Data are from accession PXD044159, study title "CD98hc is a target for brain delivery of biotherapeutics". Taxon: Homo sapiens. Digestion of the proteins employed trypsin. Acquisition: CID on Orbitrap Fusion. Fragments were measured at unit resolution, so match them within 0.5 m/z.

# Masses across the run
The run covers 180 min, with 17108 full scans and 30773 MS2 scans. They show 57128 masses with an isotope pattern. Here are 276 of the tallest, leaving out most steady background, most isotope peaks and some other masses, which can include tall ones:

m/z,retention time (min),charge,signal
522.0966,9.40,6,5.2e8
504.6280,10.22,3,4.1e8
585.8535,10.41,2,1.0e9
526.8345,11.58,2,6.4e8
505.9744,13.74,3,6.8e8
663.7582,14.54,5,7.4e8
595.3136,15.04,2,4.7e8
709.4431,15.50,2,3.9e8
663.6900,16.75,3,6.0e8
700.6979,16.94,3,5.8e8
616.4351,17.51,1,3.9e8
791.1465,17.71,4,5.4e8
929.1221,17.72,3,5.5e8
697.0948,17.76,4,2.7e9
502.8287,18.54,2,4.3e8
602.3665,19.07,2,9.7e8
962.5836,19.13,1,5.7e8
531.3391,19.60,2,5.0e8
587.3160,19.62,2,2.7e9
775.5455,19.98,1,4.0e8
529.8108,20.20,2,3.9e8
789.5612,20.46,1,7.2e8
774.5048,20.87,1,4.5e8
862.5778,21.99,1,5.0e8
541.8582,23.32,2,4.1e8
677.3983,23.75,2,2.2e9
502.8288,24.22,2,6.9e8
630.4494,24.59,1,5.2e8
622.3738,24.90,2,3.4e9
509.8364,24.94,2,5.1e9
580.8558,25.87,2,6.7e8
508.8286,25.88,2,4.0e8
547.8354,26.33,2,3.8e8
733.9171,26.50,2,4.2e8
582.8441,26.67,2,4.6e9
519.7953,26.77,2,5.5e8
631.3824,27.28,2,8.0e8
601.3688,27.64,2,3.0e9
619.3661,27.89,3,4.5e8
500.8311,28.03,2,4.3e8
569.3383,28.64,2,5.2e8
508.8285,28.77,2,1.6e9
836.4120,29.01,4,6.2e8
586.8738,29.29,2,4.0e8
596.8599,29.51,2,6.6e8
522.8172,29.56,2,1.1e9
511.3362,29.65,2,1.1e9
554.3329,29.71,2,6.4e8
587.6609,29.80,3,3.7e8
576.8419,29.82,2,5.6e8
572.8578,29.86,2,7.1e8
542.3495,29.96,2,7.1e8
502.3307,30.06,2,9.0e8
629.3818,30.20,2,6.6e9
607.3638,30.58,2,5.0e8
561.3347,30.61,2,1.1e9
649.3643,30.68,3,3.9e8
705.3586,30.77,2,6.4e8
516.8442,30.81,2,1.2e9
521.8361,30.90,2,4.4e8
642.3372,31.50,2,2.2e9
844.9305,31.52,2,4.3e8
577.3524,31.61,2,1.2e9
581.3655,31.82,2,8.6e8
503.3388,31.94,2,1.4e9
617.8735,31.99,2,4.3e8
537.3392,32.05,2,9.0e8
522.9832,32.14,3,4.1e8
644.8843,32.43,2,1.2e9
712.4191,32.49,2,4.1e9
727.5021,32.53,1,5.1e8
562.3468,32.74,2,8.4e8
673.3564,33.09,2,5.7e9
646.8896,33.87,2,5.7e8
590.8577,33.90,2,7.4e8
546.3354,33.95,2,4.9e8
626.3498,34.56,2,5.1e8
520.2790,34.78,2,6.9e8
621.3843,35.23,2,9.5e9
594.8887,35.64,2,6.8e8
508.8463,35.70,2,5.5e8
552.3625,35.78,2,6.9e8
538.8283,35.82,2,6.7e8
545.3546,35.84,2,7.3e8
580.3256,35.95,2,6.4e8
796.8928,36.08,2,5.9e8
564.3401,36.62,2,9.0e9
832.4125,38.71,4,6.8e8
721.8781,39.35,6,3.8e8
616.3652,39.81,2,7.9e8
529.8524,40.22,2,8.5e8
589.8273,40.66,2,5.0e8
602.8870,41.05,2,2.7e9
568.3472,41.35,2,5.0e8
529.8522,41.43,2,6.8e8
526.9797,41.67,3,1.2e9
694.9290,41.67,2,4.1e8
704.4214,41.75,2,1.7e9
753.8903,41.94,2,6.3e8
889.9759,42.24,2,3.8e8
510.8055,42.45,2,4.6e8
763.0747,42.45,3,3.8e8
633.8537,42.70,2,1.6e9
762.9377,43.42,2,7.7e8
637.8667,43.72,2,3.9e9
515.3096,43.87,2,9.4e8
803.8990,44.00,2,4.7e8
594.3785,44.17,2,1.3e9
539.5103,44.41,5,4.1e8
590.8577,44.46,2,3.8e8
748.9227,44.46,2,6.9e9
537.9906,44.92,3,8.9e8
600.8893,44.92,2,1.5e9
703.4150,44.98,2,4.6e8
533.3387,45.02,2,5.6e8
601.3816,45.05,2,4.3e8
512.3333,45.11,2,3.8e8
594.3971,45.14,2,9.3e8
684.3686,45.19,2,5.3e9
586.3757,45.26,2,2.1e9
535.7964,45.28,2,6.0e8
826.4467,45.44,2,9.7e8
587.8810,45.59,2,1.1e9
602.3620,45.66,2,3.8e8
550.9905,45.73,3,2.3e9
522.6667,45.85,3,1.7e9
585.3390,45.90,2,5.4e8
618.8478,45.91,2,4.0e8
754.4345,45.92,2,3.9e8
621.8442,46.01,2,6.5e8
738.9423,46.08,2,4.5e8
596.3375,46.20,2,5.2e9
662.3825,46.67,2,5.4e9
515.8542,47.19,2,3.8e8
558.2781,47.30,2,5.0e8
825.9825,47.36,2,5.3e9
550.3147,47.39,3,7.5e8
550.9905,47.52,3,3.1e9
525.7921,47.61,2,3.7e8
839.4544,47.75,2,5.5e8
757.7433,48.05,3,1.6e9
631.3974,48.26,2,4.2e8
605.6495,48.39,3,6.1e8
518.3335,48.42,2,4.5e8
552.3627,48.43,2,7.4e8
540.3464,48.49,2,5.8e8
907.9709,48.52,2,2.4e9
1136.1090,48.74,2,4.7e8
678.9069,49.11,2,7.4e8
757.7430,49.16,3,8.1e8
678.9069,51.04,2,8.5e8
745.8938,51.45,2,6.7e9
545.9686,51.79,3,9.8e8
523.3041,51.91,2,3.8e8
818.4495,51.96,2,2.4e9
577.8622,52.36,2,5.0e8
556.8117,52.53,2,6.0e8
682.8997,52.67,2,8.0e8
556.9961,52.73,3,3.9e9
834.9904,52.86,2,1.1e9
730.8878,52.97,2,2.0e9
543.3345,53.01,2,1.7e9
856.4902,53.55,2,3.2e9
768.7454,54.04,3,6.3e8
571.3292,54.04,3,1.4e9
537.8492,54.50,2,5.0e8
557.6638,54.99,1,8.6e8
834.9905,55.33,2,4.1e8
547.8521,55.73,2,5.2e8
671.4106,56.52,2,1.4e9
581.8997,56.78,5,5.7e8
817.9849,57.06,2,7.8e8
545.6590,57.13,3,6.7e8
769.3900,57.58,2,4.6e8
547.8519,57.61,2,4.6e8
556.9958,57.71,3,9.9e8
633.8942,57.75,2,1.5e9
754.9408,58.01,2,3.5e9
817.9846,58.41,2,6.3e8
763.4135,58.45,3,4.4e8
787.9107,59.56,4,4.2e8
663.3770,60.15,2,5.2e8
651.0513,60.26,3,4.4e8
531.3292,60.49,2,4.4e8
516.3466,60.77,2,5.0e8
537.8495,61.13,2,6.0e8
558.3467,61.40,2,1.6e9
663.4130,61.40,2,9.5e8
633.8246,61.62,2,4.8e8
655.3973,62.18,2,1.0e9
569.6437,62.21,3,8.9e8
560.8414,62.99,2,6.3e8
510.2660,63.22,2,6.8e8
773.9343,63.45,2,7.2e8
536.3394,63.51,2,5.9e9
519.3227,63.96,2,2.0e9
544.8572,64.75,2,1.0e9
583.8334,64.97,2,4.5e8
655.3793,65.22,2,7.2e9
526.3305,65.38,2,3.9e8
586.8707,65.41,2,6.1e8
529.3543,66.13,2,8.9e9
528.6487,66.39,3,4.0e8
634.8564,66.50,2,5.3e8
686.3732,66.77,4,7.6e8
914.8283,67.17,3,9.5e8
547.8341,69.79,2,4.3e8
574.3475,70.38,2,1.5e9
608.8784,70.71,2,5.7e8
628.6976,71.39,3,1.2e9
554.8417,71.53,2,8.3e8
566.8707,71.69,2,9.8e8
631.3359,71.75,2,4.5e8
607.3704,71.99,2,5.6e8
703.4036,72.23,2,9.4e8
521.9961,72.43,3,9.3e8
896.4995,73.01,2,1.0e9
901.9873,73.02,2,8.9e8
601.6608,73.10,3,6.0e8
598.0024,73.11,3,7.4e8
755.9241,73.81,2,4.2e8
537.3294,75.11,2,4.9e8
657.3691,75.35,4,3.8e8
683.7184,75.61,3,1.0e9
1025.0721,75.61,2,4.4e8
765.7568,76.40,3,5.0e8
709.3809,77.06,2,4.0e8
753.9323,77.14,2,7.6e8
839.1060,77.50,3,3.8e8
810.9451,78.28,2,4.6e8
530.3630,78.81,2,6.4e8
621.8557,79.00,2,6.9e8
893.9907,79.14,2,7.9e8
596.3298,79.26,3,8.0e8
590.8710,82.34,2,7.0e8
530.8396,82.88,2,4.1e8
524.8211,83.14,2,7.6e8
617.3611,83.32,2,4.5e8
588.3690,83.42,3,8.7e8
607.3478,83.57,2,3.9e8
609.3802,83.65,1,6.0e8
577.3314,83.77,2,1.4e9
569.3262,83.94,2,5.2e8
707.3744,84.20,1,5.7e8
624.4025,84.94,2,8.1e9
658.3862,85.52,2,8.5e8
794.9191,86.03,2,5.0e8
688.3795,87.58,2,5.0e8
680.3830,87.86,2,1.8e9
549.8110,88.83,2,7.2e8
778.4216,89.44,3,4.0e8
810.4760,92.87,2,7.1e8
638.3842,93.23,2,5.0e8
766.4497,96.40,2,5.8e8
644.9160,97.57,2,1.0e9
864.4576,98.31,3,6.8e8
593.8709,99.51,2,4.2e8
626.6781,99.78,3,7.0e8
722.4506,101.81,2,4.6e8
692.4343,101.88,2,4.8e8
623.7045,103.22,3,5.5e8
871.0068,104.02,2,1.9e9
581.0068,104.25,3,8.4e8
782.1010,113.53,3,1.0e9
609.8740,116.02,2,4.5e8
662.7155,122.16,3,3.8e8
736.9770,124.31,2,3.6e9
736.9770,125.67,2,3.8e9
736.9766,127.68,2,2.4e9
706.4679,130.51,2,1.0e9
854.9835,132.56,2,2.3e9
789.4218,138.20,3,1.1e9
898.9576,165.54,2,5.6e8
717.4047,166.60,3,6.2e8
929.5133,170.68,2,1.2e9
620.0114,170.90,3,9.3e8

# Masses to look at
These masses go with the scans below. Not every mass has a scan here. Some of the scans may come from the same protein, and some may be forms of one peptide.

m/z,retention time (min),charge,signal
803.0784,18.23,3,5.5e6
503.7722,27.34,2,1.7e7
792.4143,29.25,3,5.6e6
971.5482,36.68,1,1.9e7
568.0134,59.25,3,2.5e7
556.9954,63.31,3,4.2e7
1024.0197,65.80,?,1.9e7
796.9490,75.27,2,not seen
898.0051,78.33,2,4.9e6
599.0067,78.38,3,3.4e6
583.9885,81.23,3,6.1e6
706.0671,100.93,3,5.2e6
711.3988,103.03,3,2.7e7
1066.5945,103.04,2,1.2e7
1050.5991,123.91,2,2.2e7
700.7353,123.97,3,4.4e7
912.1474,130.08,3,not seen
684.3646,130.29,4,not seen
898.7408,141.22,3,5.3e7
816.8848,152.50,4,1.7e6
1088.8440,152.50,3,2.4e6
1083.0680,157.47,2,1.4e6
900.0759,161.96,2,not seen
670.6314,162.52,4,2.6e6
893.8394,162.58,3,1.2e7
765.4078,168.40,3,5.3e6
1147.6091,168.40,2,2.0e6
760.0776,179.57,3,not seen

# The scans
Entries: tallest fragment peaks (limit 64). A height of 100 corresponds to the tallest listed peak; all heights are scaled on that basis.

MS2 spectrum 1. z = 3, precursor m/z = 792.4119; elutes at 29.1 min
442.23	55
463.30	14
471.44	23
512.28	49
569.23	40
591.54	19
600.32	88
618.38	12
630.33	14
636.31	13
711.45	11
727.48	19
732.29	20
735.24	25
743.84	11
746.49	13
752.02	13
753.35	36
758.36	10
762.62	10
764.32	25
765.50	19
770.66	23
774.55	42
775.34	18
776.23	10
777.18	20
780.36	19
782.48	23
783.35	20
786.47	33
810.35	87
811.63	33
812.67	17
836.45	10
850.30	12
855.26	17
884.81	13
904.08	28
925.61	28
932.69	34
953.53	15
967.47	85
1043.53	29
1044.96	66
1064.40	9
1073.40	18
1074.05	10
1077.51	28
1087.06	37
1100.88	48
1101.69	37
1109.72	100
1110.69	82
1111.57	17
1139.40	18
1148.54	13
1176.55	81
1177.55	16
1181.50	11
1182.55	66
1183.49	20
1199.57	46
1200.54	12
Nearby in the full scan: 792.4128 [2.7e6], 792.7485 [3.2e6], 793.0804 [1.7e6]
Candidate peptides:
  [TMT6plex]-GPQGPSGPP[Oxidation]GVP[Oxidation]GSP[Oxidation]GSSRPGLR | 70%
  something else | 30%
From: Collagen alpha-3(IV) chain (COL4A3, Q01955), if the peptide is right
Fragment assignments:
600.32: y12²⁺
810.35: b7
967.47: b19²⁺
1176.55: b11
1044.96: y22²⁺ or b21²⁺
442.23: y4
512.28: b3
1100.88: b22²⁺
1199.57: y12
569.23: b4
753.35: b6
932.69: y20²⁺
811.63: y17²⁺
786.47: precursor-H2O³⁺
904.08: y19²⁺
1077.51: b10
1177.55: b11 M+1
636.31: b12-H2O²⁺
1200.54: y12 M+1

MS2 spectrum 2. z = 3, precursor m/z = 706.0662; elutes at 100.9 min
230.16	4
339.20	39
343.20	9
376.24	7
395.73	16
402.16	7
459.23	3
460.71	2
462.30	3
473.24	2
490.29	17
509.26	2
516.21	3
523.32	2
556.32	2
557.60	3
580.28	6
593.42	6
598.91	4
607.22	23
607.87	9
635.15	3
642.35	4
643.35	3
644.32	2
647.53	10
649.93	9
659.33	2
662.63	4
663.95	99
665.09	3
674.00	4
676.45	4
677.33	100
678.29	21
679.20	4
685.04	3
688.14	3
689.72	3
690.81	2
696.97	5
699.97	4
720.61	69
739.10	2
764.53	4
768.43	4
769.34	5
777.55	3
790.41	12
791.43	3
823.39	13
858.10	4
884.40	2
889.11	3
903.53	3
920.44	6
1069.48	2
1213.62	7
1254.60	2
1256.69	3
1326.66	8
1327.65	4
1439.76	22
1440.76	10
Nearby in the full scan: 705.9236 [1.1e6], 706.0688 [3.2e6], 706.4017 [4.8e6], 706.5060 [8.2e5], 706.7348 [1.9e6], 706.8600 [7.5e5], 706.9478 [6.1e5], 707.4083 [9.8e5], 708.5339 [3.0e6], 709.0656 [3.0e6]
Candidate peptides:
  [TMT6plex]-GDPGPP[Oxidation]GPPPVILPGM[Oxidation]K[TMT6plex] | 60%
  [TMT6plex]-GDP[Oxidation]GPPGPPPVILPGM[Oxidation]K[TMT6plex] | 5%
  something else | 35%
Too few site-determining ions to place the modification firmly.
From: Collagen alpha-2(IV) chain (COL4A2, P08572), if the peptide is right
Fragment assignments, assuming the first:
677.33: y4
663.95: b12²⁺
720.61: b13²⁺
339.20: y4²⁺
607.22: b11²⁺
1439.76: b13
678.29: y4 M+1
395.73: y5²⁺
823.39: b7
790.41: y5
647.53: y10²⁺
1440.76: b13 M+1
1326.66: b12
402.16: b2
376.24: y1
1213.62: b11
920.44: b8
580.28: y3
858.10: y15²⁺
1327.65: b12 M+1
791.43: y5 M+1
903.53: y6
460.71: b8²⁺
556.32: b4
509.26: b9²⁺
523.32: y2
659.33: y4-H2O

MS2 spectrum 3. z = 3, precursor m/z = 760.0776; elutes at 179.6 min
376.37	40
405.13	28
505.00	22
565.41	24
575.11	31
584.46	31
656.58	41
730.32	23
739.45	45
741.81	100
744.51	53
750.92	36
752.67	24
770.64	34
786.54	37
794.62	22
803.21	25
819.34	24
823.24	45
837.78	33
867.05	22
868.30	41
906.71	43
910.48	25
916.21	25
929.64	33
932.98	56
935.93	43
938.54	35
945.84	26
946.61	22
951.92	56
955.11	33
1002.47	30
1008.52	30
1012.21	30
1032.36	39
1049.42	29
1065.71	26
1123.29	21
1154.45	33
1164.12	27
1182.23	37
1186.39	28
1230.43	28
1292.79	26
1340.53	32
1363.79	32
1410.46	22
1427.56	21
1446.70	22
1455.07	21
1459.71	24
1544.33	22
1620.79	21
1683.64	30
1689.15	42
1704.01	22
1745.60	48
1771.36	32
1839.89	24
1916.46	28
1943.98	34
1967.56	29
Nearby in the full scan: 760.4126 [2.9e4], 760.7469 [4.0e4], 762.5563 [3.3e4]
Candidate peptides:
  [TMT6plex]-LWSGYSLLYFEGQEK[TMT6plex] | 90%
From: Collagen alpha-2(IV) chain (COL4A2, P08572)
Fragment assignments:
951.92: b14²⁺
376.37: y1
575.11: b8²⁺
803.21: y11²⁺
819.34: y5
565.41: y7²⁺
1459.71: b10
730.32: b10²⁺
794.62: y11-H2O²⁺ or b11²⁺

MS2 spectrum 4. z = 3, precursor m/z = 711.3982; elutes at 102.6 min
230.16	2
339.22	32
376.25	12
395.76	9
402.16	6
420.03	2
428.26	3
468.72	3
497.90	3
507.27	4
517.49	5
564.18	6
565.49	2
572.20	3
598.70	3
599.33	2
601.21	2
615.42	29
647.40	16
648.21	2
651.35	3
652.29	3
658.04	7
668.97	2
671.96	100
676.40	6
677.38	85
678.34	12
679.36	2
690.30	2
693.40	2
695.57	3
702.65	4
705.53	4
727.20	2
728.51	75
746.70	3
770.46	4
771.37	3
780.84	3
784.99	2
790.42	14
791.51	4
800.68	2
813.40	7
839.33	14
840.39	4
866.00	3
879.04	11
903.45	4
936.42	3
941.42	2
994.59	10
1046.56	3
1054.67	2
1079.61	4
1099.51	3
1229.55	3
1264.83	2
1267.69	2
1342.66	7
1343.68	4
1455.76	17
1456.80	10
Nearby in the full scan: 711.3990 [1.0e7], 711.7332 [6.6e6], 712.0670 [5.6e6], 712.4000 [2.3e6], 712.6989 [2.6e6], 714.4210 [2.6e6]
Candidate peptides:
  [TMT6plex]-GDP[Oxidation]GPP[Oxidation]GPPPVILP[Oxidation]GMK[TMT6plex] | 75%
  something else | 25%
From: Collagen alpha-2(IV) chain (COL4A2, P08572), if the peptide is right
Fragment assignments:
671.96: b12²⁺
677.38: y4
728.51: b13²⁺
339.22: y4²⁺
615.42: b11²⁺
1455.76: b13
647.40: y10²⁺
839.33: b7
790.42: y5
376.25: y1
678.34: y4 M+1
879.04: b16²⁺
1456.80: b13 M+1
395.76: y5²⁺
813.40: b15²⁺
1342.66: b12
564.18: y3
402.16: b2
791.51: y5 M+1
840.39: b7 M+1
903.45: y6
1343.68: b12 M+1
507.27: y2
936.42: b8
468.72: b8²⁺
780.84: y13²⁺
1229.55: b11
1099.51: y8
572.20: b4
651.35: b5-H2O
866.00: y15²⁺
784.99: b14²⁺

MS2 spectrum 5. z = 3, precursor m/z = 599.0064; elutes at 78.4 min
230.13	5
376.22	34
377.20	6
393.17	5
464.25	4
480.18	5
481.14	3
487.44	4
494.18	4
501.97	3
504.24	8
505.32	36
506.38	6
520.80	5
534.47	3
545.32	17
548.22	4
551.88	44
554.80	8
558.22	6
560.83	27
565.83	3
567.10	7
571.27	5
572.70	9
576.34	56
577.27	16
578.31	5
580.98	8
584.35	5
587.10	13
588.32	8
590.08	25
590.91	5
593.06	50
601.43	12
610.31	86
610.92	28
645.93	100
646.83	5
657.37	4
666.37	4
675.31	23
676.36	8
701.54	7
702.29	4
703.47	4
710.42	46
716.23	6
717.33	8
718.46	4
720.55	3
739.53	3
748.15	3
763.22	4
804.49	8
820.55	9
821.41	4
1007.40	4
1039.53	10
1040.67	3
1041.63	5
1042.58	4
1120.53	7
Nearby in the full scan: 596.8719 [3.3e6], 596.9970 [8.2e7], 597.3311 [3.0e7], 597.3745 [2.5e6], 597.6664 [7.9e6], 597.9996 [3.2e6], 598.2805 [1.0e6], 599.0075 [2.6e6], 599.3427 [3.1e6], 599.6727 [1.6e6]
Candidate peptides:
  [TMT6plex]-LSTGC[Carbamidomethyl]TGTLVAEK[TMT6plex] | 99%
From: Serine protease 23 (PRSS23, O95084)
Fragment assignments:
645.93: b11²⁺
610.31: b10²⁺
576.34: y3
593.06: precursor-H2O³⁺
710.42: b12²⁺
551.88: b9-H2O²⁺
505.32: y2
376.22: y1
560.83: b9²⁺
675.31: y4
577.27: y3 M+1
601.43: b10-H2O²⁺
676.36: y4 M+1
504.24: b8²⁺
1120.53: b9
377.20: y1 M+1
506.38: y2 M+1
657.37: y4-H2O
1007.40: b8

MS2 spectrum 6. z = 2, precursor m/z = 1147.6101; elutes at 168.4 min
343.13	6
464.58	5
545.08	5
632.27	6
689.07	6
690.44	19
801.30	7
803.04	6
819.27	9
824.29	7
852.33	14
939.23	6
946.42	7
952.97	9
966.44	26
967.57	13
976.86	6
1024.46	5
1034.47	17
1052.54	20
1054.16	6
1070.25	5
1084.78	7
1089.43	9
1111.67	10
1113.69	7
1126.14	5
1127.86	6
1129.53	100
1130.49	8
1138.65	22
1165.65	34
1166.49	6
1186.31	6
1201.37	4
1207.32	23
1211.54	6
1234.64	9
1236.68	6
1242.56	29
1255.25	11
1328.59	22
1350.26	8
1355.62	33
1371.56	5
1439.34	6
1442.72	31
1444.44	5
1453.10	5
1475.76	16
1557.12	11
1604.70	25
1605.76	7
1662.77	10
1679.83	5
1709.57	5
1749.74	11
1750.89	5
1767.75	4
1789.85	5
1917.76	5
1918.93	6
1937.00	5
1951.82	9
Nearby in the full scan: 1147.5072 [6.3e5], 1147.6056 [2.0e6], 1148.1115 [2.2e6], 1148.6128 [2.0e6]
Candidate peptides:
  [TMT6plex]-LW[Oxidation]SGYSLLYFEGQEK[TMT6plex] | 90%
From: Collagen alpha-2(IV) chain (COL4A2, P08572)
Fragment assignments:
1129.53: y7
1165.65: b8
1355.62: y9
1442.72: y10
1242.56: y8
966.44: y6
1604.70: b11
1328.59: b9
1138.65: precursor-H2O²⁺
1052.54: b7
690.44: y4
1034.47: b7-H2O
1475.76: b10
852.33: b5
967.57: y6 M+1
1749.74: y13
1662.77: y12
819.27: y5
1951.82: y14
1130.49: y7 M+1
801.30: y5-H2O
824.29: a5
632.27: b3
1918.93: b14
1166.49: b8 M+1
343.13: b1
1750.89: y13 M+1
1024.46: a7
1789.85: b13

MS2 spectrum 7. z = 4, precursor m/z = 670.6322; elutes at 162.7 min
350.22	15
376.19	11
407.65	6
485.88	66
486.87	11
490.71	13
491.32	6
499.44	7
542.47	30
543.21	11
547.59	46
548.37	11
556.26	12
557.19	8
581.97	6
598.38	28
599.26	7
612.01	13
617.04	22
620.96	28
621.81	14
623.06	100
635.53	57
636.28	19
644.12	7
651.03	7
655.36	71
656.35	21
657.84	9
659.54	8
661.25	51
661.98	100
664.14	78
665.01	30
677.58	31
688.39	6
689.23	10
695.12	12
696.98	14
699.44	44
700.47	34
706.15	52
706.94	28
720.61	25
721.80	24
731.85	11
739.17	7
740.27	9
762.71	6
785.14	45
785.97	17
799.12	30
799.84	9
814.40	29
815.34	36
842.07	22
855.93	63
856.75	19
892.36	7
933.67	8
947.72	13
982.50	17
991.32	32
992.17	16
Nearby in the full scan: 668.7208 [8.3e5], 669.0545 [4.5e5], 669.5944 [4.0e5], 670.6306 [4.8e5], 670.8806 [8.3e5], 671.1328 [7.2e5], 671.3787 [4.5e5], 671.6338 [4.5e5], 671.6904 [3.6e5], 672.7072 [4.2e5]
Candidate peptides:
  [TMT6plex]-VVAVTPTTLELGWLRPQAEVDR | 99%
From: Tenascin-X (TNXB, P22105)
Fragment assignments:
664.14: y11²⁺
485.88: y8²⁺
855.93: b14²⁺
635.53: y10²⁺
706.15: b12²⁺
661.25: y17³⁺
785.14: y13²⁺
699.44: b5
991.32: y17²⁺
677.58: b11²⁺
542.47: y9²⁺
799.12: b13²⁺
814.40: y7
598.38: b4
720.61: y12²⁺
696.98: b12-H2O²⁺
892.36: y15²⁺
599.26: b4 M+1
499.44: b3
407.65: y7²⁺

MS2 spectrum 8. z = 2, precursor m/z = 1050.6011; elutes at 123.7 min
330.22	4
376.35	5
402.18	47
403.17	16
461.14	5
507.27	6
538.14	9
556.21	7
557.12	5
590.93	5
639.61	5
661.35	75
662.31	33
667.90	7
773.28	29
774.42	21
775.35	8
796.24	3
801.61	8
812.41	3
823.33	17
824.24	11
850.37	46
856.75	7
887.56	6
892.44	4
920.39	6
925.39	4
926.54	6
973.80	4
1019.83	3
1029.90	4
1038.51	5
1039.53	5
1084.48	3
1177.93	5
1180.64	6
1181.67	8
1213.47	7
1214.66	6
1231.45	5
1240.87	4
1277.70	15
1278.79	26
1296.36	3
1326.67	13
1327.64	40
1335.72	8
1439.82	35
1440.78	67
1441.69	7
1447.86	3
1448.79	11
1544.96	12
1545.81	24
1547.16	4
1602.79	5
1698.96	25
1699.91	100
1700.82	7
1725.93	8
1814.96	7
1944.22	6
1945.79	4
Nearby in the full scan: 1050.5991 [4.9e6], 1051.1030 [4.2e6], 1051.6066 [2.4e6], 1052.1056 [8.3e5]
Candidate peptides:
  [TMT6plex]-GDPGPP[Oxidation]GPPPVILPGMK[TMT6plex] | 90%
From: Collagen alpha-2(IV) chain (COL4A2, P08572)
Fragment assignments:
661.35: y4
402.18: b2
850.37: y15²⁺
1439.82: b13
662.31: y4 M+1
773.28: y13²⁺
1698.96: y15
774.42: y5
823.33: b7
403.17: b2 M+1
1277.70: y10
1326.67: b12
1544.96: y13
824.24: b7 M+1
538.14: b4-H2O
801.61: y14²⁺
775.35: y5 M+1
667.90: y11²⁺
1213.47: b11
556.21: b4
1214.66: b11 M+1
507.27: y2
1180.64: y9
920.39: b8
887.56: y6
376.35: y1
590.93: y9²⁺
892.44: a8
1447.86: y12

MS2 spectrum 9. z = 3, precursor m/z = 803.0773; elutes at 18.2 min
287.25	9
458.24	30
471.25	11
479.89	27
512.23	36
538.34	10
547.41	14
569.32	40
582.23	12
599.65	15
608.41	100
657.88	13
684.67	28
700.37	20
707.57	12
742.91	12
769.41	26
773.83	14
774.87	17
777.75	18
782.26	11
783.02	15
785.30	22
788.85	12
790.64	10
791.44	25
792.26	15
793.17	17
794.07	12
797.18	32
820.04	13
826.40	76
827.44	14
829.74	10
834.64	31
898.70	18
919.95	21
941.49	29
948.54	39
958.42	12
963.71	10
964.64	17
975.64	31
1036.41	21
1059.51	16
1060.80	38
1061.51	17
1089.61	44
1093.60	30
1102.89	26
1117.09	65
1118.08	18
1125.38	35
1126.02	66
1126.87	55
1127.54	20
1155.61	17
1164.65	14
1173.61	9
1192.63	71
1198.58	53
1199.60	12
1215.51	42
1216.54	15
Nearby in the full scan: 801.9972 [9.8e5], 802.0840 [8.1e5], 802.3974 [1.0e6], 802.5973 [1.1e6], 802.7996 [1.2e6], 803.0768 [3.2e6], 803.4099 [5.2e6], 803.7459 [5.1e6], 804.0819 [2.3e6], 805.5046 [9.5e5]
Candidate peptides:
  [TMT6plex]-GPQGP[Oxidation]SGPP[Oxidation]GVP[Oxidation]GSP[Oxidation]GSSRP[Oxidation]GLR | 70%
  something else | 30%
From: Collagen alpha-3(IV) chain (COL4A3, Q01955), if the peptide is right
Fragment assignments:
608.41: y12²⁺
826.40: b7
1192.63: b11
1117.09: b22²⁺
1215.51: y12
569.32: b4
948.54: y20²⁺
512.23: b3
797.18: precursor-H2O³⁺
975.64: b19²⁺
458.24: y4
1093.60: b10
941.49: y9-NH3
479.89: y9²⁺
769.41: b6
791.44: y16²⁺
919.95: y19²⁺
1036.41: b9
1061.51: y22²⁺
1216.54: y12 M+1
657.88: y13²⁺
820.04: y17²⁺
958.42: y9
742.91: y15²⁺
287.25: b1

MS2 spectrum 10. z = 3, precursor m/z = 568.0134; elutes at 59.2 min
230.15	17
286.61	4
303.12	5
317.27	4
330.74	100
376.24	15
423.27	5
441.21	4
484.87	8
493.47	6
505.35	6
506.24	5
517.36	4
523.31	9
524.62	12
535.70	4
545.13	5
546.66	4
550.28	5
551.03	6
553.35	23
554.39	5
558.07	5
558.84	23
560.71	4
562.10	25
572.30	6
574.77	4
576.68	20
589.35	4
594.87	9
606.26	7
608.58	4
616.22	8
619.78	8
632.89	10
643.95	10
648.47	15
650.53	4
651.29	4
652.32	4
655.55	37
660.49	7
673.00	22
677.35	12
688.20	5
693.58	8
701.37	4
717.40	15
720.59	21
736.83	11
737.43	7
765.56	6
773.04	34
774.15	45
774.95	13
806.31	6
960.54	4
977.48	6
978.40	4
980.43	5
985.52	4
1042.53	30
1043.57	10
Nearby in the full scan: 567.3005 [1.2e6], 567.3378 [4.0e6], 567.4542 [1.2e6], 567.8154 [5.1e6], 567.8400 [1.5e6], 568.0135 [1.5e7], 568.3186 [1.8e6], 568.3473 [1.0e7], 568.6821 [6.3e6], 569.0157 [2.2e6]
Candidate peptides:
  [TMT6plex]-SVTVTPLDAGRK[TMT6plex] | 99%
From: Tenascin-X (TNXB, P22105)
Fragment assignments:
330.74: y4²⁺
1042.53: b8
562.10: precursor-H2O³⁺
717.40: b5
376.24: y1
643.95: y10²⁺
1043.57: b8 M+1
616.22: b4
693.58: y11²⁺
660.49: y4
572.30: y3-NH3
493.47: y7²⁺
517.36: b3
985.52: y7
317.27: b1
589.35: y3

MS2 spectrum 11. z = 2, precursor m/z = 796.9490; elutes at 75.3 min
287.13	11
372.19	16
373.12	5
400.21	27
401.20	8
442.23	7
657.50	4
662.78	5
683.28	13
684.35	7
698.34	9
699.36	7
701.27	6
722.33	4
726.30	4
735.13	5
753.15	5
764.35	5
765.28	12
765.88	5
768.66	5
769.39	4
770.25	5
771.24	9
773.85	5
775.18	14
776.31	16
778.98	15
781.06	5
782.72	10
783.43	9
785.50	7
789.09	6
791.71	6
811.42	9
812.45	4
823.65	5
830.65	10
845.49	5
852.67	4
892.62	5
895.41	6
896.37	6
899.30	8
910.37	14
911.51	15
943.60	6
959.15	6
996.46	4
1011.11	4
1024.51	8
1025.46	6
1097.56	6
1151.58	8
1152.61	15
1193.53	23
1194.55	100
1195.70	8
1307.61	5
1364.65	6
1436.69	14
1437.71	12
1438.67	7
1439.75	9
Candidate peptides:
  [TMT6plex]-GLPGEVLGAQP[Oxidation]GPR | 35%
  something else | 65%
From: Collagen alpha-2(IV) chain (COL4A2, P08572), if the peptide is right
Fragment assignments:
400.21: b2
1193.53: y12
372.19: a2
910.37: y9
683.28: b5
287.13: b1
698.34: y7
811.42: y8
1151.58: b10
401.20: b2 M+1
684.35: b5 M+1
442.23: y4
895.41: b7
764.35: b6-H2O
812.45: y8 M+1

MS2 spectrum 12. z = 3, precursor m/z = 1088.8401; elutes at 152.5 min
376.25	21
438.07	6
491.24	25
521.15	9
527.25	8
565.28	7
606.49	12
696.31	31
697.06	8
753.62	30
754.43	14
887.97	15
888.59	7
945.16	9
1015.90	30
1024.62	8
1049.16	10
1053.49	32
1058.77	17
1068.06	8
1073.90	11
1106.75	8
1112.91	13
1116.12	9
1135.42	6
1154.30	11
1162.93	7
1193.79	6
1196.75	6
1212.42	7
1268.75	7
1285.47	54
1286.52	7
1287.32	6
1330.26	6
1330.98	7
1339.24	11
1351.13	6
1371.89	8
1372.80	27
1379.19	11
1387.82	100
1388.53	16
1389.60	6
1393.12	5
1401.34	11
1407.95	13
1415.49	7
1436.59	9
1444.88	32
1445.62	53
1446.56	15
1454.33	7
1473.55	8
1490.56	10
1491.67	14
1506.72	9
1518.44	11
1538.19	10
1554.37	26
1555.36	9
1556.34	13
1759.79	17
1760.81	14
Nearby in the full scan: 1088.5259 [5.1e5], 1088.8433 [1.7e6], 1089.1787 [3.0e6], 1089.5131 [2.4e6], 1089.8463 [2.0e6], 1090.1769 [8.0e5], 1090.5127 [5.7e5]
Candidate peptides:
  [TMT6plex]-FSTMPFLYC[Carbamidomethyl]NPGDVC[Carbamidomethyl]YYASRN[Deamidated]DK[TMT6plex] | 98%
From: Collagen alpha-2(IV) chain (COL4A2, P08572)
Fragment assignments:
1387.82: b21²⁺
1285.47: y19²⁺
1445.62: b22²⁺
1444.88: y22²⁺
1053.49: b7
696.31: b4
1015.90: y15-H2O²⁺
753.62: y10²⁺
491.24: y2
376.25: y1
1759.79: b13
1388.53: y9-H2O
887.97: y13²⁺
1760.81: b13 M+1
606.49: y3
1401.34: y21²⁺
1490.56: b10
945.16: y14²⁺
527.25: b7²⁺
1473.55: b10-NH3
1106.75: y16²⁺
1162.93: y17²⁺
565.28: b3
1330.26: b20²⁺

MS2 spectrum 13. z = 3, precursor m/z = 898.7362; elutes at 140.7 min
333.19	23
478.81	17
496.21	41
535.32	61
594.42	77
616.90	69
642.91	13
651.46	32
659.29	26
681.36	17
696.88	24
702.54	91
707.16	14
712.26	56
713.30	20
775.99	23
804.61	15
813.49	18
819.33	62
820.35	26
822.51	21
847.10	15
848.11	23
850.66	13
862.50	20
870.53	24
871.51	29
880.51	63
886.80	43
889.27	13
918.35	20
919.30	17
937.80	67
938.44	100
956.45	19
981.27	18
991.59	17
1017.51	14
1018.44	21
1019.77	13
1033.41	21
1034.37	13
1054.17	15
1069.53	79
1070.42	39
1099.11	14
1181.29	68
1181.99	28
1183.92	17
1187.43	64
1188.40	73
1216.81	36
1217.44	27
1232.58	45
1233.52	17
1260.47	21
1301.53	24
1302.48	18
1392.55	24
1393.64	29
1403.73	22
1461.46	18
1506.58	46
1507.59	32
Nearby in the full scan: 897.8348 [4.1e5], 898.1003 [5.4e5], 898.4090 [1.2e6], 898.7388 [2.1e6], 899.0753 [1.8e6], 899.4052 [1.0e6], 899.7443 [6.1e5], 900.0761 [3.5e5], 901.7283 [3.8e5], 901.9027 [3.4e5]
Candidate peptides:
  [TMT6plex]-FSTM[Oxidation]PFLYC[Carbamidomethyl]N[Deamidated]PGDVC[Carbamidomethyl]YYASR | 85%
  something else | 15%
From: Collagen alpha-2(IV) chain (COL4A2, P08572)
Fragment assignments:
938.44: b14²⁺ or b6-H2O
1069.53: b7
594.42: y10²⁺
616.90: b8²⁺
1181.29: b17²⁺
1187.43: y10
819.33: y6
712.26: b4
1232.58: b8
496.21: y4
1070.42: b7 M+1
1216.81: b18²⁺
651.46: y11²⁺
820.35: y6 M+1
659.29: y5
1392.55: b9
333.19: y3
1033.41: y8
822.51: b12-H2O²⁺
1018.44: b15²⁺
1260.47: b19²⁺
918.35: y7
713.30: b4 M+1
956.45: b6
813.49: y13²⁺
1233.52: b8 M+1
478.81: b6²⁺
1034.37: y8 M+1
889.27: b13²⁺
642.91: y11-H2O²⁺

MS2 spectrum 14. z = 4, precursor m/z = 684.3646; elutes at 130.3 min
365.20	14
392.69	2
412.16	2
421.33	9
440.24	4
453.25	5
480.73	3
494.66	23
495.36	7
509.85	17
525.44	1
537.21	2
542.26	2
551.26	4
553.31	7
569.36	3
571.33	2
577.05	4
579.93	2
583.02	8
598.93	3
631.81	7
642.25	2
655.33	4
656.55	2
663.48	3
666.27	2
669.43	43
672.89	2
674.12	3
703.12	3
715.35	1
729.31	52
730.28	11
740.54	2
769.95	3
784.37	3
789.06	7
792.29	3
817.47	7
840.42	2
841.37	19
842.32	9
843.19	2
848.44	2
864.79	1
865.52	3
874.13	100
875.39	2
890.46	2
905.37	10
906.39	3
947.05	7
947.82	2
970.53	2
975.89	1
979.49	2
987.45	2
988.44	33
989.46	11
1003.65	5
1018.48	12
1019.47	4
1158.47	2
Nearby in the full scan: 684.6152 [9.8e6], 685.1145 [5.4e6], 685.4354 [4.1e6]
Candidate peptides:
  [TMT6plex]-GPTGIEGFP[Oxidation]GPP[Oxidation]GLP[Oxidation]GAIIPGQTGNR | 40%
  something else | 60%
From: Collagen alpha-3(IV) chain (COL4A3, Q01955), if the peptide is right
Fragment assignments:
874.13: y18²⁺
729.31: y7
988.44: b8
494.66: b8²⁺
841.37: b7
365.20: y7²⁺
730.28: y7 M+1
989.46: b8 M+1
421.33: b7²⁺
789.06: y16²⁺
947.05: b18²⁺
1003.65: b19²⁺
784.37: b6
769.95: b14²⁺
598.93: y12²⁺

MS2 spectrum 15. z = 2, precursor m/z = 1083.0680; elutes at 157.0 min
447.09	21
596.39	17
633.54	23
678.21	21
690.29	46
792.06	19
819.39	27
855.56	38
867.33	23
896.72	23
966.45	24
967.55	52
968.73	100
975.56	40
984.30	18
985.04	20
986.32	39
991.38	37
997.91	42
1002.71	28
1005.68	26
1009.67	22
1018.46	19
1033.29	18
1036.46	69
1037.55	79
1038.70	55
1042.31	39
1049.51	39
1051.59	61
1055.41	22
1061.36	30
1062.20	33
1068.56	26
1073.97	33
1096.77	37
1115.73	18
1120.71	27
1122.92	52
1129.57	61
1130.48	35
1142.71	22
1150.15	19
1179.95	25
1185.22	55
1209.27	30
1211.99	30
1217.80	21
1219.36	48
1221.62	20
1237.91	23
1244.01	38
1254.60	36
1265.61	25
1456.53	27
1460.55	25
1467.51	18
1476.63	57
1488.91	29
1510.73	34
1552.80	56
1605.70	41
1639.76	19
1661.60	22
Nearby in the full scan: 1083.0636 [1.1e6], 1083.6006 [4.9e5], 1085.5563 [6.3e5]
Relative to scan 6, this peptide measures about 129.08 Da lighter. The peaks in common include scan 6's y4, y5, y6 and y7. Shifted by that mass: that scan's b8 to 1036.46 (b7 here).
Candidate peptides:
  [TMT6plex]-WSGYSLLYFEGQEK[TMT6plex] | 75%
  something else | 25%
From: Collagen alpha-2(IV) chain (COL4A2, P08572), if the peptide is right
Fragment assignments:
1036.46: b7
1129.57: y7
690.29: y4
1605.70: y11
1130.48: y7 M+1
1073.97: precursor-H2O²⁺
819.39: y5
966.45: y6
678.21: y9²⁺
1018.46: b7-H2O

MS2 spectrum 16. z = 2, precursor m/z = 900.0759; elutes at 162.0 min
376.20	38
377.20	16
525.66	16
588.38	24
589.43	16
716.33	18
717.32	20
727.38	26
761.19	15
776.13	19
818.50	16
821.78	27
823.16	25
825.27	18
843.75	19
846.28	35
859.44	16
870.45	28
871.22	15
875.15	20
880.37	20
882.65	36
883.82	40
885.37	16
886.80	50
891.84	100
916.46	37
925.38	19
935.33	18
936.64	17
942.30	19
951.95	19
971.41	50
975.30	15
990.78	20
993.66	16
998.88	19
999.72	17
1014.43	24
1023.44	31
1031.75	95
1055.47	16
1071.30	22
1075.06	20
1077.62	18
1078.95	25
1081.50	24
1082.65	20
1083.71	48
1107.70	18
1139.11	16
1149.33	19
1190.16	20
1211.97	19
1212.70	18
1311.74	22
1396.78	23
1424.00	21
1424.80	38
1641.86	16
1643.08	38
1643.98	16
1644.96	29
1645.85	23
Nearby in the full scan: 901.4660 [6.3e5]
Candidate peptides:
  [TMT6plex]-VRLEILEELVK[TMT6plex] | 90%
From: Tenascin-X (TNXB, P22105)
Fragment assignments:
891.84: precursor-NH3²⁺
376.20: y1
846.28: y5
727.38: b4
588.38: y3
1424.00: b10
717.32: y4
936.64: b6-NH3

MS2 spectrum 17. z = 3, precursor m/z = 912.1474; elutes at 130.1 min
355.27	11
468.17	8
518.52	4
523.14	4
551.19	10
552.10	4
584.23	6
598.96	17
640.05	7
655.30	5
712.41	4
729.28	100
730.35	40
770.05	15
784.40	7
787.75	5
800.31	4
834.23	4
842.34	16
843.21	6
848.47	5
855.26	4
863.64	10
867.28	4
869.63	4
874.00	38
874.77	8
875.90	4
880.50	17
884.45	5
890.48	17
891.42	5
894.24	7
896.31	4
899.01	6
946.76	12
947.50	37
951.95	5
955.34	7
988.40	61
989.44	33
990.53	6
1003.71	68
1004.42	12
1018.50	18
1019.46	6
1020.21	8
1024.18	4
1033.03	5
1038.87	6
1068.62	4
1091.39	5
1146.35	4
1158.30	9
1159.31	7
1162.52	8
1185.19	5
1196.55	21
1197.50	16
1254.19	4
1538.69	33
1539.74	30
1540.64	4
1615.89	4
Candidate peptides:
  [TMT6plex]-GPTGIEGFP[Oxidation]GPP[Oxidation]GLP[Oxidation]GAIIPGQTGNR | 35%
  something else | 65%
From: Collagen alpha-3(IV) chain (COL4A3, Q01955), if the peptide is right
Fragment assignments:
729.28: y7
1003.71: b19²⁺
988.40: b8
730.35: y7 M+1
874.00: y18²⁺
947.50: y19²⁺
1538.69: b14
989.44: b8 M+1
1539.74: b14 M+1
1196.55: y12
598.96: y12²⁺
890.48: b17²⁺
842.34: y8
1197.50: y12 M+1
770.05: b14²⁺
946.76: b18²⁺
551.19: b9²⁺
784.40: b6
955.34: y9
843.21: y8 M+1

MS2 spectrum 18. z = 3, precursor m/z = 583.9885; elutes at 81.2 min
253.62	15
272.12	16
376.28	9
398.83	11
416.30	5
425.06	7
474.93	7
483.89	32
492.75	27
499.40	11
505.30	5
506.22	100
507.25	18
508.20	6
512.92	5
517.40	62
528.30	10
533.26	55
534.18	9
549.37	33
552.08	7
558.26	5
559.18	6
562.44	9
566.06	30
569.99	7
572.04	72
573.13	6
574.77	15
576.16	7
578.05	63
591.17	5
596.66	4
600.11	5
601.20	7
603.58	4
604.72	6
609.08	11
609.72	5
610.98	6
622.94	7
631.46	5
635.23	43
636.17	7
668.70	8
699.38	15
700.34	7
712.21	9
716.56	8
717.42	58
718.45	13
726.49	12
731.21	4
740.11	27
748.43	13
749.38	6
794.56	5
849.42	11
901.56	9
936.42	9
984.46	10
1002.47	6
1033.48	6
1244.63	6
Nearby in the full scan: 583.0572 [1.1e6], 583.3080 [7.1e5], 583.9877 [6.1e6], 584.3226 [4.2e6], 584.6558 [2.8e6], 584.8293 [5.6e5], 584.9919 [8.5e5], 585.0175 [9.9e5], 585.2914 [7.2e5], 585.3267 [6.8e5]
Candidate peptides:
  [TMT6plex]-FGVPSPSTLEPHPR | 99%
From: Tenascin-X (TNXB, P22105) (or a close relative)
Fragment assignments:
506.22: y4
578.05: precursor-H2O³⁺
517.40: y9²⁺
717.42: b5
533.26: b3
635.23: y5
549.37: b9-H2O²⁺
492.75: b8-H2O²⁺
740.11: b12²⁺
507.25: y4 M+1
272.12: y2
253.62: y4²⁺
699.38: b5-H2O
748.43: y6
718.45: b5 M+1
849.42: y7
609.08: y11²⁺
984.46: b8-H2O
534.18: b3 M+1
901.56: b7
936.42: y8
622.94: b10²⁺
700.34: b5-H2O M+1
636.17: y5 M+1
1033.48: y9
749.38: y6 M+1
1244.63: b10
1002.47: b8
505.30: a3
558.26: b9²⁺

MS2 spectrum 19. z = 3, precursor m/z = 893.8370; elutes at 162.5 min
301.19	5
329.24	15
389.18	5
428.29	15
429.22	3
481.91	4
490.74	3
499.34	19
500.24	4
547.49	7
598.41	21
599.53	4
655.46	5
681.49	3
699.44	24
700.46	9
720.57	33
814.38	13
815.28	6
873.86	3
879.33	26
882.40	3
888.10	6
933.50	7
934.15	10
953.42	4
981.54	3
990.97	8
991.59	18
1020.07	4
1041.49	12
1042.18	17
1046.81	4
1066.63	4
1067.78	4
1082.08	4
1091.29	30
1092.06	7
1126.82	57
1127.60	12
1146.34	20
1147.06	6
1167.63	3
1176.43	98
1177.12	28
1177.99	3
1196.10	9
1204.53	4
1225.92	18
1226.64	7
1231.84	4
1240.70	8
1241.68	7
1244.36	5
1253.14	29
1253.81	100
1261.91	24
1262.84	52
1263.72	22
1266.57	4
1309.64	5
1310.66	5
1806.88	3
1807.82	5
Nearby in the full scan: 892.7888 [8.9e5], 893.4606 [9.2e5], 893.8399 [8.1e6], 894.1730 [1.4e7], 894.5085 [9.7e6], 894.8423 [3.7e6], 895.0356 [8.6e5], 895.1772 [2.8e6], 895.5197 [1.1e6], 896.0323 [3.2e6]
Same neutral mass as scan 7, at another charge and at about the same time. Shared peaks include that scan's b3, b4, b5, y7, y12²⁺ and y17²⁺.
Candidate peptides:
  [TMT6plex]-VVAVTPTTLELGWLRPQAEVDR | 99%
From: Tenascin-X (TNXB, P22105)
Fragment assignments:
1176.43: y21²⁺
1126.82: y20²⁺
720.57: y12²⁺
1091.29: y19²⁺
1253.14: b21²⁺
699.44: b5
598.41: b4
1146.34: b19²⁺
499.34: b3
428.29: b2
329.24: b1
814.38: y7
1041.49: y18²⁺
1196.10: b20²⁺
700.46: b5 M+1
990.97: y17²⁺
1240.70: b10
1241.68: b10 M+1
815.28: y7 M+1
301.19: a1
1309.64: y11-NH3
1244.36: b21-H2O²⁺
389.18: y3
1310.66: y11-NH3 M+1
953.42: y8-NH3
1066.63: y9-NH3
599.53: b4 M+1
681.49: b5-H2O
429.22: b2 M+1

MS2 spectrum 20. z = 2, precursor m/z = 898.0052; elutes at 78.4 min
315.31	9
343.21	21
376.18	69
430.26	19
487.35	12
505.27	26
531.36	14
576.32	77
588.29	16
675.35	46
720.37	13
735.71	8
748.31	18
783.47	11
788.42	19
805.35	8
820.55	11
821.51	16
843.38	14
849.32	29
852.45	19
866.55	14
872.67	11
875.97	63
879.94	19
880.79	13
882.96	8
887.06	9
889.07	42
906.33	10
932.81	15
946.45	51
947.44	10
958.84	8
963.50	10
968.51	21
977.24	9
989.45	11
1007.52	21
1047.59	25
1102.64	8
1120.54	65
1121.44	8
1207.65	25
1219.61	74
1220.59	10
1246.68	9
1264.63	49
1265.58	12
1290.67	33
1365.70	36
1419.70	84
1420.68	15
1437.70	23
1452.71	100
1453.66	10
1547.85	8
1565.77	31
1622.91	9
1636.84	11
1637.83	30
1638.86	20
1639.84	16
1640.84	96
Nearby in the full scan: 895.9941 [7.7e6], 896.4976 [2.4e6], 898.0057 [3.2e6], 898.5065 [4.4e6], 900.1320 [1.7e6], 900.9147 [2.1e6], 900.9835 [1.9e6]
The same neutral mass as scan 5, at another charge and at about the same time. The peaks in common include that scan's b8, b9, y1, y2, y3 and y4.
Candidate peptides:
  [TMT6plex]-LSTGC[Carbamidomethyl]TGTLVAEK[TMT6plex] | 99%
From: Serine protease 23 (PRSS23, O95084)
Fragment assignments:
1452.71: y12
1419.70: b12
576.32: y3
1219.61: b10
376.18: y1
1120.54: b9
946.45: y7
1264.63: y10
675.35: y4
889.07: precursor-H2O²⁺
1365.70: y11
1290.67: b11
849.32: b6
505.27: y2
1207.65: y9
1047.59: y8
343.21: b1
1007.52: b8
430.26: b2
788.42: y5
748.31: b5
588.29: b4
1420.68: b12 M+1
531.36: b3
720.37: a5
1265.58: y10 M+1
487.35: y2-H2O
989.45: b8-H2O
1220.59: b10 M+1
1453.66: y12 M+1
906.33: b7
947.44: y7 M+1
1246.68: y10-H2O
315.31: a1
1121.44: b9 M+1

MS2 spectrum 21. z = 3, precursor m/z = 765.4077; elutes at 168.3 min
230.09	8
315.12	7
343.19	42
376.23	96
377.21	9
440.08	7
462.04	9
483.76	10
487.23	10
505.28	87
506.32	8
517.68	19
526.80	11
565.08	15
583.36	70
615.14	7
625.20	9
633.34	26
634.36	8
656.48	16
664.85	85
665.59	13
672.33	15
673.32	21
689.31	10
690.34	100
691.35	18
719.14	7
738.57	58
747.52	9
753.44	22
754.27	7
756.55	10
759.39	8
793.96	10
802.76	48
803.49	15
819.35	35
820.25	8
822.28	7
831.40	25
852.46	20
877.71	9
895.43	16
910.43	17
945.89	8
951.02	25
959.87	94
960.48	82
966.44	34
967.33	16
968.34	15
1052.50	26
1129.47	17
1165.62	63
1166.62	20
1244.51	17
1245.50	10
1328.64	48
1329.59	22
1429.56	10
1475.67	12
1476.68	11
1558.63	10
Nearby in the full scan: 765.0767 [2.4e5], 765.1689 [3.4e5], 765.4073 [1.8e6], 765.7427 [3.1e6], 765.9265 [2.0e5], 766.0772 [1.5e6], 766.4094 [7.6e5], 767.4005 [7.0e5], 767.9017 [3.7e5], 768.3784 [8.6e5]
Same neutral mass as scan 6, in a different charge state and at about the same time. Recurring here: scan 6's b7, b8, b9, b10, y4, y5, y6 and y7.
Candidate peptides:
  [TMT6plex]-LW[Oxidation]SGYSLLYFEGQEK[TMT6plex] | 70%
  something else | 30%
From: Collagen alpha-2(IV) chain (COL4A2, P08572), if the peptide is right
Fragment assignments:
690.34: y4
376.23: y1
959.87: b14²⁺
505.28: y2
664.85: b9²⁺
583.36: b8²⁺
1165.62: b8
738.57: b10²⁺
1328.64: b9
802.76: b11²⁺
343.19: b1
819.35: y5
966.44: y6
1052.50: b7
633.34: y3
951.02: b14-H2O²⁺
831.40: b12²⁺
1329.59: b9 M+1
673.32: y4-NH3
1166.62: b8 M+1
852.46: b5
517.68: b7-H2O²⁺
691.35: y4 M+1
1129.47: y7
895.43: b13²⁺
967.33: y6 M+1
672.33: y4-H2O or b4-NH3
803.49: y11²⁺
565.08: y7²⁺
1475.67: b10
526.80: b7²⁺
1476.68: b10 M+1
689.31: b4
793.96: b11-H2O²⁺
483.76: y6²⁺
487.23: y2-H2O
377.21: y1 M+1
759.39: precursor-H2O³⁺
634.36: y3 M+1
506.32: y2 M+1
820.25: y5 M+1
315.12: a1
822.28: b12-H2O²⁺

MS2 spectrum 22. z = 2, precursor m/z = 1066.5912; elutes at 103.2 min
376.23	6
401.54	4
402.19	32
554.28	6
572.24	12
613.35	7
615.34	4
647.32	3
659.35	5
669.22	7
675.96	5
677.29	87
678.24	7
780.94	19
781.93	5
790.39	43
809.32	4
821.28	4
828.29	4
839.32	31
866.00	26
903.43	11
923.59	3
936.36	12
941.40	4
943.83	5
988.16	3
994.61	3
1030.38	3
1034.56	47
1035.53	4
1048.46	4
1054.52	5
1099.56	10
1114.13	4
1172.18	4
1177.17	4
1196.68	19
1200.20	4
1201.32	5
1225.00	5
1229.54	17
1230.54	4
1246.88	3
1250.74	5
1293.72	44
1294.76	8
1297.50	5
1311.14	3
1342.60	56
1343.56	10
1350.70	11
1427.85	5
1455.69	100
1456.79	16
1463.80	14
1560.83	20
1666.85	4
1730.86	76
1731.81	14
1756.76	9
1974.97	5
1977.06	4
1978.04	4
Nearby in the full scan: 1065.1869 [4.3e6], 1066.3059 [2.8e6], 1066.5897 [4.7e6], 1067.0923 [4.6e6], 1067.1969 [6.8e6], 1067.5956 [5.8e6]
Against scan 8, the neutral mass is about 31.98 Da heavier. Shared peaks include that scan's b2 and y1. Moved by the same mass, divided by the ion's charge: scan 8's y15 to 1730.86, y15²⁺ to 866.00.
Candidate peptides:
  [TMT6plex]-GDP[Oxidation]GPP[Oxidation]GPPPVILP[Oxidation]GMK[TMT6plex] | 65%
  [TMT6plex]-GDP[Oxidation]GPP[Oxidation]GPPPVILPGM[Oxidation]K[TMT6plex] | 10%
  something else | 25%
Too few site-determining ions to place the modification firmly.
From: Collagen alpha-2(IV) chain (COL4A2, P08572), if the peptide is right
Fragment assignments, assuming the first:
1455.69: b13
677.29: y4
1730.86: y15
1342.60: b12
1293.72: y10
790.39: y5
402.19: b2
839.32: b7
866.00: y15²⁺
1560.83: y13
780.94: y13²⁺
1196.68: y9
1229.54: b11
1456.79: b13 M+1
1463.80: y12
1731.81: y15 M+1
572.24: b4
936.36: b8
1350.70: y11
903.43: y6
1099.56: y8
1343.56: b12 M+1
1756.76: b16
1294.76: y10 M+1
669.22: b5
678.24: y4 M+1
376.23: y1
554.28: b4-H2O
675.96: y11²⁺
659.35: y4-H2O
809.32: y14²⁺
1230.54: b11 M+1
821.28: b7-H2O
647.32: y10²⁺
923.59: y16²⁺

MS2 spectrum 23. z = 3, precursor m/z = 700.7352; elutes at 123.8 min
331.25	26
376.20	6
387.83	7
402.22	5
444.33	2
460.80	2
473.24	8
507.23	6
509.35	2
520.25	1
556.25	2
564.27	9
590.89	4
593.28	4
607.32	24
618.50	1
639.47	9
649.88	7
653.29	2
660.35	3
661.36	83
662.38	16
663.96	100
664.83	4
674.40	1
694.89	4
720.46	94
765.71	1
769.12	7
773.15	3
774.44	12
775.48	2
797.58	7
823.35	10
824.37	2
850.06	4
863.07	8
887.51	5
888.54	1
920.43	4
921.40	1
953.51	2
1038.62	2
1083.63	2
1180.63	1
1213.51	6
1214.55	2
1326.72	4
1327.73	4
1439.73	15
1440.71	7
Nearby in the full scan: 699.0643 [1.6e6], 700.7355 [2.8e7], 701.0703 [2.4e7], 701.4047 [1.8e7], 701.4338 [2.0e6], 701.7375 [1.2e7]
Same neutral mass as scan 8, in a different charge state and at about the same time. Recurring here: that scan's y2, y4, y5, y6, y9, y9²⁺, y13²⁺ and y15²⁺.
Candidate peptides:
  [TMT6plex]-GDPGPP[Oxidation]GPPPVILPGMK[TMT6plex] | 70%
  something else | 30%
From: Collagen alpha-2(IV) chain (COL4A2, P08572), if the peptide is right
Fragment assignments:
663.96: b12²⁺
720.46: b13²⁺
661.36: y4
331.25: y4²⁺
607.32: b11²⁺
662.38: y4 M+1
1439.73: b13
774.44: y5
823.35: b7
639.47: y10²⁺
564.27: y3
863.07: b16²⁺
1440.71: b13 M+1
769.12: b14²⁺
797.58: b15²⁺
387.83: y5²⁺
376.20: y1
1213.51: b11
507.23: y2
402.22: b2
887.51: y6
1326.72: b12
590.89: y9²⁺
920.43: b8
850.06: y15²⁺
1327.73: b12 M+1
694.89: precursor-H2O³⁺
773.15: y13²⁺
556.25: b4
509.35: b9²⁺
1083.63: y8
460.80: b8²⁺
824.37: b7 M+1
775.48: y5 M+1
653.29: b5
1214.55: b11 M+1
1180.63: y9
888.54: y6 M+1
921.40: b8 M+1

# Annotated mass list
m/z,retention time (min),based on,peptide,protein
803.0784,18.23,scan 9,[TMT6plex]-GPQGP[Oxidation]SGPP[Oxidation]GVP[Oxidation]GSP[Oxidation]GSSRP[Oxidation]GLR (uncertain),"COL4A3, if the peptide is right"
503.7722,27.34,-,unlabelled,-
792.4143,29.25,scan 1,[TMT6plex]-GPQGPSGPP[Oxidation]GVP[Oxidation]GSP[Oxidation]GSSRPGLR (uncertain),"COL4A3, if the peptide is right"
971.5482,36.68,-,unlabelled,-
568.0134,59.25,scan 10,[TMT6plex]-SVTVTPLDAGRK[TMT6plex],TNXB
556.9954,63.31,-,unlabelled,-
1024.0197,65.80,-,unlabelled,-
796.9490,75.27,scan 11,[TMT6plex]-GLPGEVLGAQP[Oxidation]GPR (only a guess),"COL4A2, if the peptide is right"
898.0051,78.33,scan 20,[TMT6plex]-LSTGC[Carbamidomethyl]TGTLVAEK[TMT6plex],PRSS23
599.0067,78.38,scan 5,[TMT6plex]-LSTGC[Carbamidomethyl]TGTLVAEK[TMT6plex],PRSS23
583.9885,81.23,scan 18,[TMT6plex]-FGVPSPSTLEPHPR,TNXB (or a close relative)
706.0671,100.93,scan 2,[TMT6plex]-GDPGPP[Oxidation]GPPPVILPGM[Oxidation]K[TMT6plex] (uncertain),"COL4A2, if the peptide is right"
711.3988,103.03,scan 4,[TMT6plex]-GDP[Oxidation]GPP[Oxidation]GPPPVILP[Oxidation]GMK[TMT6plex] (uncertain),"COL4A2, if the peptide is right"
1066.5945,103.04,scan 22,[TMT6plex]-GDP[Oxidation]GPP[Oxidation]GPPPVILP[Oxidation]GMK[TMT6plex] (uncertain),"COL4A2, if the peptide is right"
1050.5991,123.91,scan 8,[TMT6plex]-GDPGPP[Oxidation]GPPPVILPGMK[TMT6plex],COL4A2
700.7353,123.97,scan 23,[TMT6plex]-GDPGPP[Oxidation]GPPPVILPGMK[TMT6plex] (uncertain),"COL4A2, if the peptide is right"
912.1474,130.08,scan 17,[TMT6plex]-GPTGIEGFP[Oxidation]GPP[Oxidation]GLP[Oxidation]GAIIPGQTGNR (only a guess),"COL4A3, if the peptide is right"
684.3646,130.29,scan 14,[TMT6plex]-GPTGIEGFP[Oxidation]GPP[Oxidation]GLP[Oxidation]GAIIPGQTGNR (only a guess),"COL4A3, if the peptide is right"
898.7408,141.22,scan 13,[TMT6plex]-FSTM[Oxidation]PFLYC[Carbamidomethyl]N[Deamidated]PGDVC[Carbamidomethyl]YYASR,COL4A2
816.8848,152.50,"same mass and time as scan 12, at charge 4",[TMT6plex]-FSTMPFLYC[Carbamidomethyl]NPGDVC[Carbamidomethyl]YYASRN[Deamidated]DK[TMT6plex],COL4A2
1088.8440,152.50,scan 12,[TMT6plex]-FSTMPFLYC[Carbamidomethyl]NPGDVC[Carbamidomethyl]YYASRN[Deamidated]DK[TMT6plex],COL4A2
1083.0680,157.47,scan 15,[TMT6plex]-WSGYSLLYFEGQEK[TMT6plex] (uncertain),"COL4A2, if the peptide is right"
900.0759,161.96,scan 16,[TMT6plex]-VRLEILEELVK[TMT6plex],TNXB
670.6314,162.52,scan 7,[TMT6plex]-VVAVTPTTLELGWLRPQAEVDR,TNXB
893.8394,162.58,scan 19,[TMT6plex]-VVAVTPTTLELGWLRPQAEVDR,TNXB
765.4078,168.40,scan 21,[TMT6plex]-LW[Oxidation]SGYSLLYFEGQEK[TMT6plex] (uncertain),"COL4A2, if the peptide is right"
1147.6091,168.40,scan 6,[TMT6plex]-LW[Oxidation]SGYSLLYFEGQEK[TMT6plex],COL4A2
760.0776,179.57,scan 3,[TMT6plex]-LWSGYSLLYFEGQEK[TMT6plex],COL4A2

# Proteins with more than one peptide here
- Scans 3, 6, 8, 12 and 13: 4 peptides of Collagen alpha-2(IV) chain (COL4A2, P08572). These scans cover residues 971-987, 1511-1525 and 1541-1563 of its 1712 residues. Scans 2, 4, 11, 15, 21, 22 and 23 may belong here too.
- Scans 7, 10, 16, 18 and 19: 4 peptides of Tenascin-X (TNXB, P22105). These scans cover residues 105-115, 848-869, 1725-1736 and 3689-3702 of its 4244 residues. 1 of the peptides could also come from a close relative.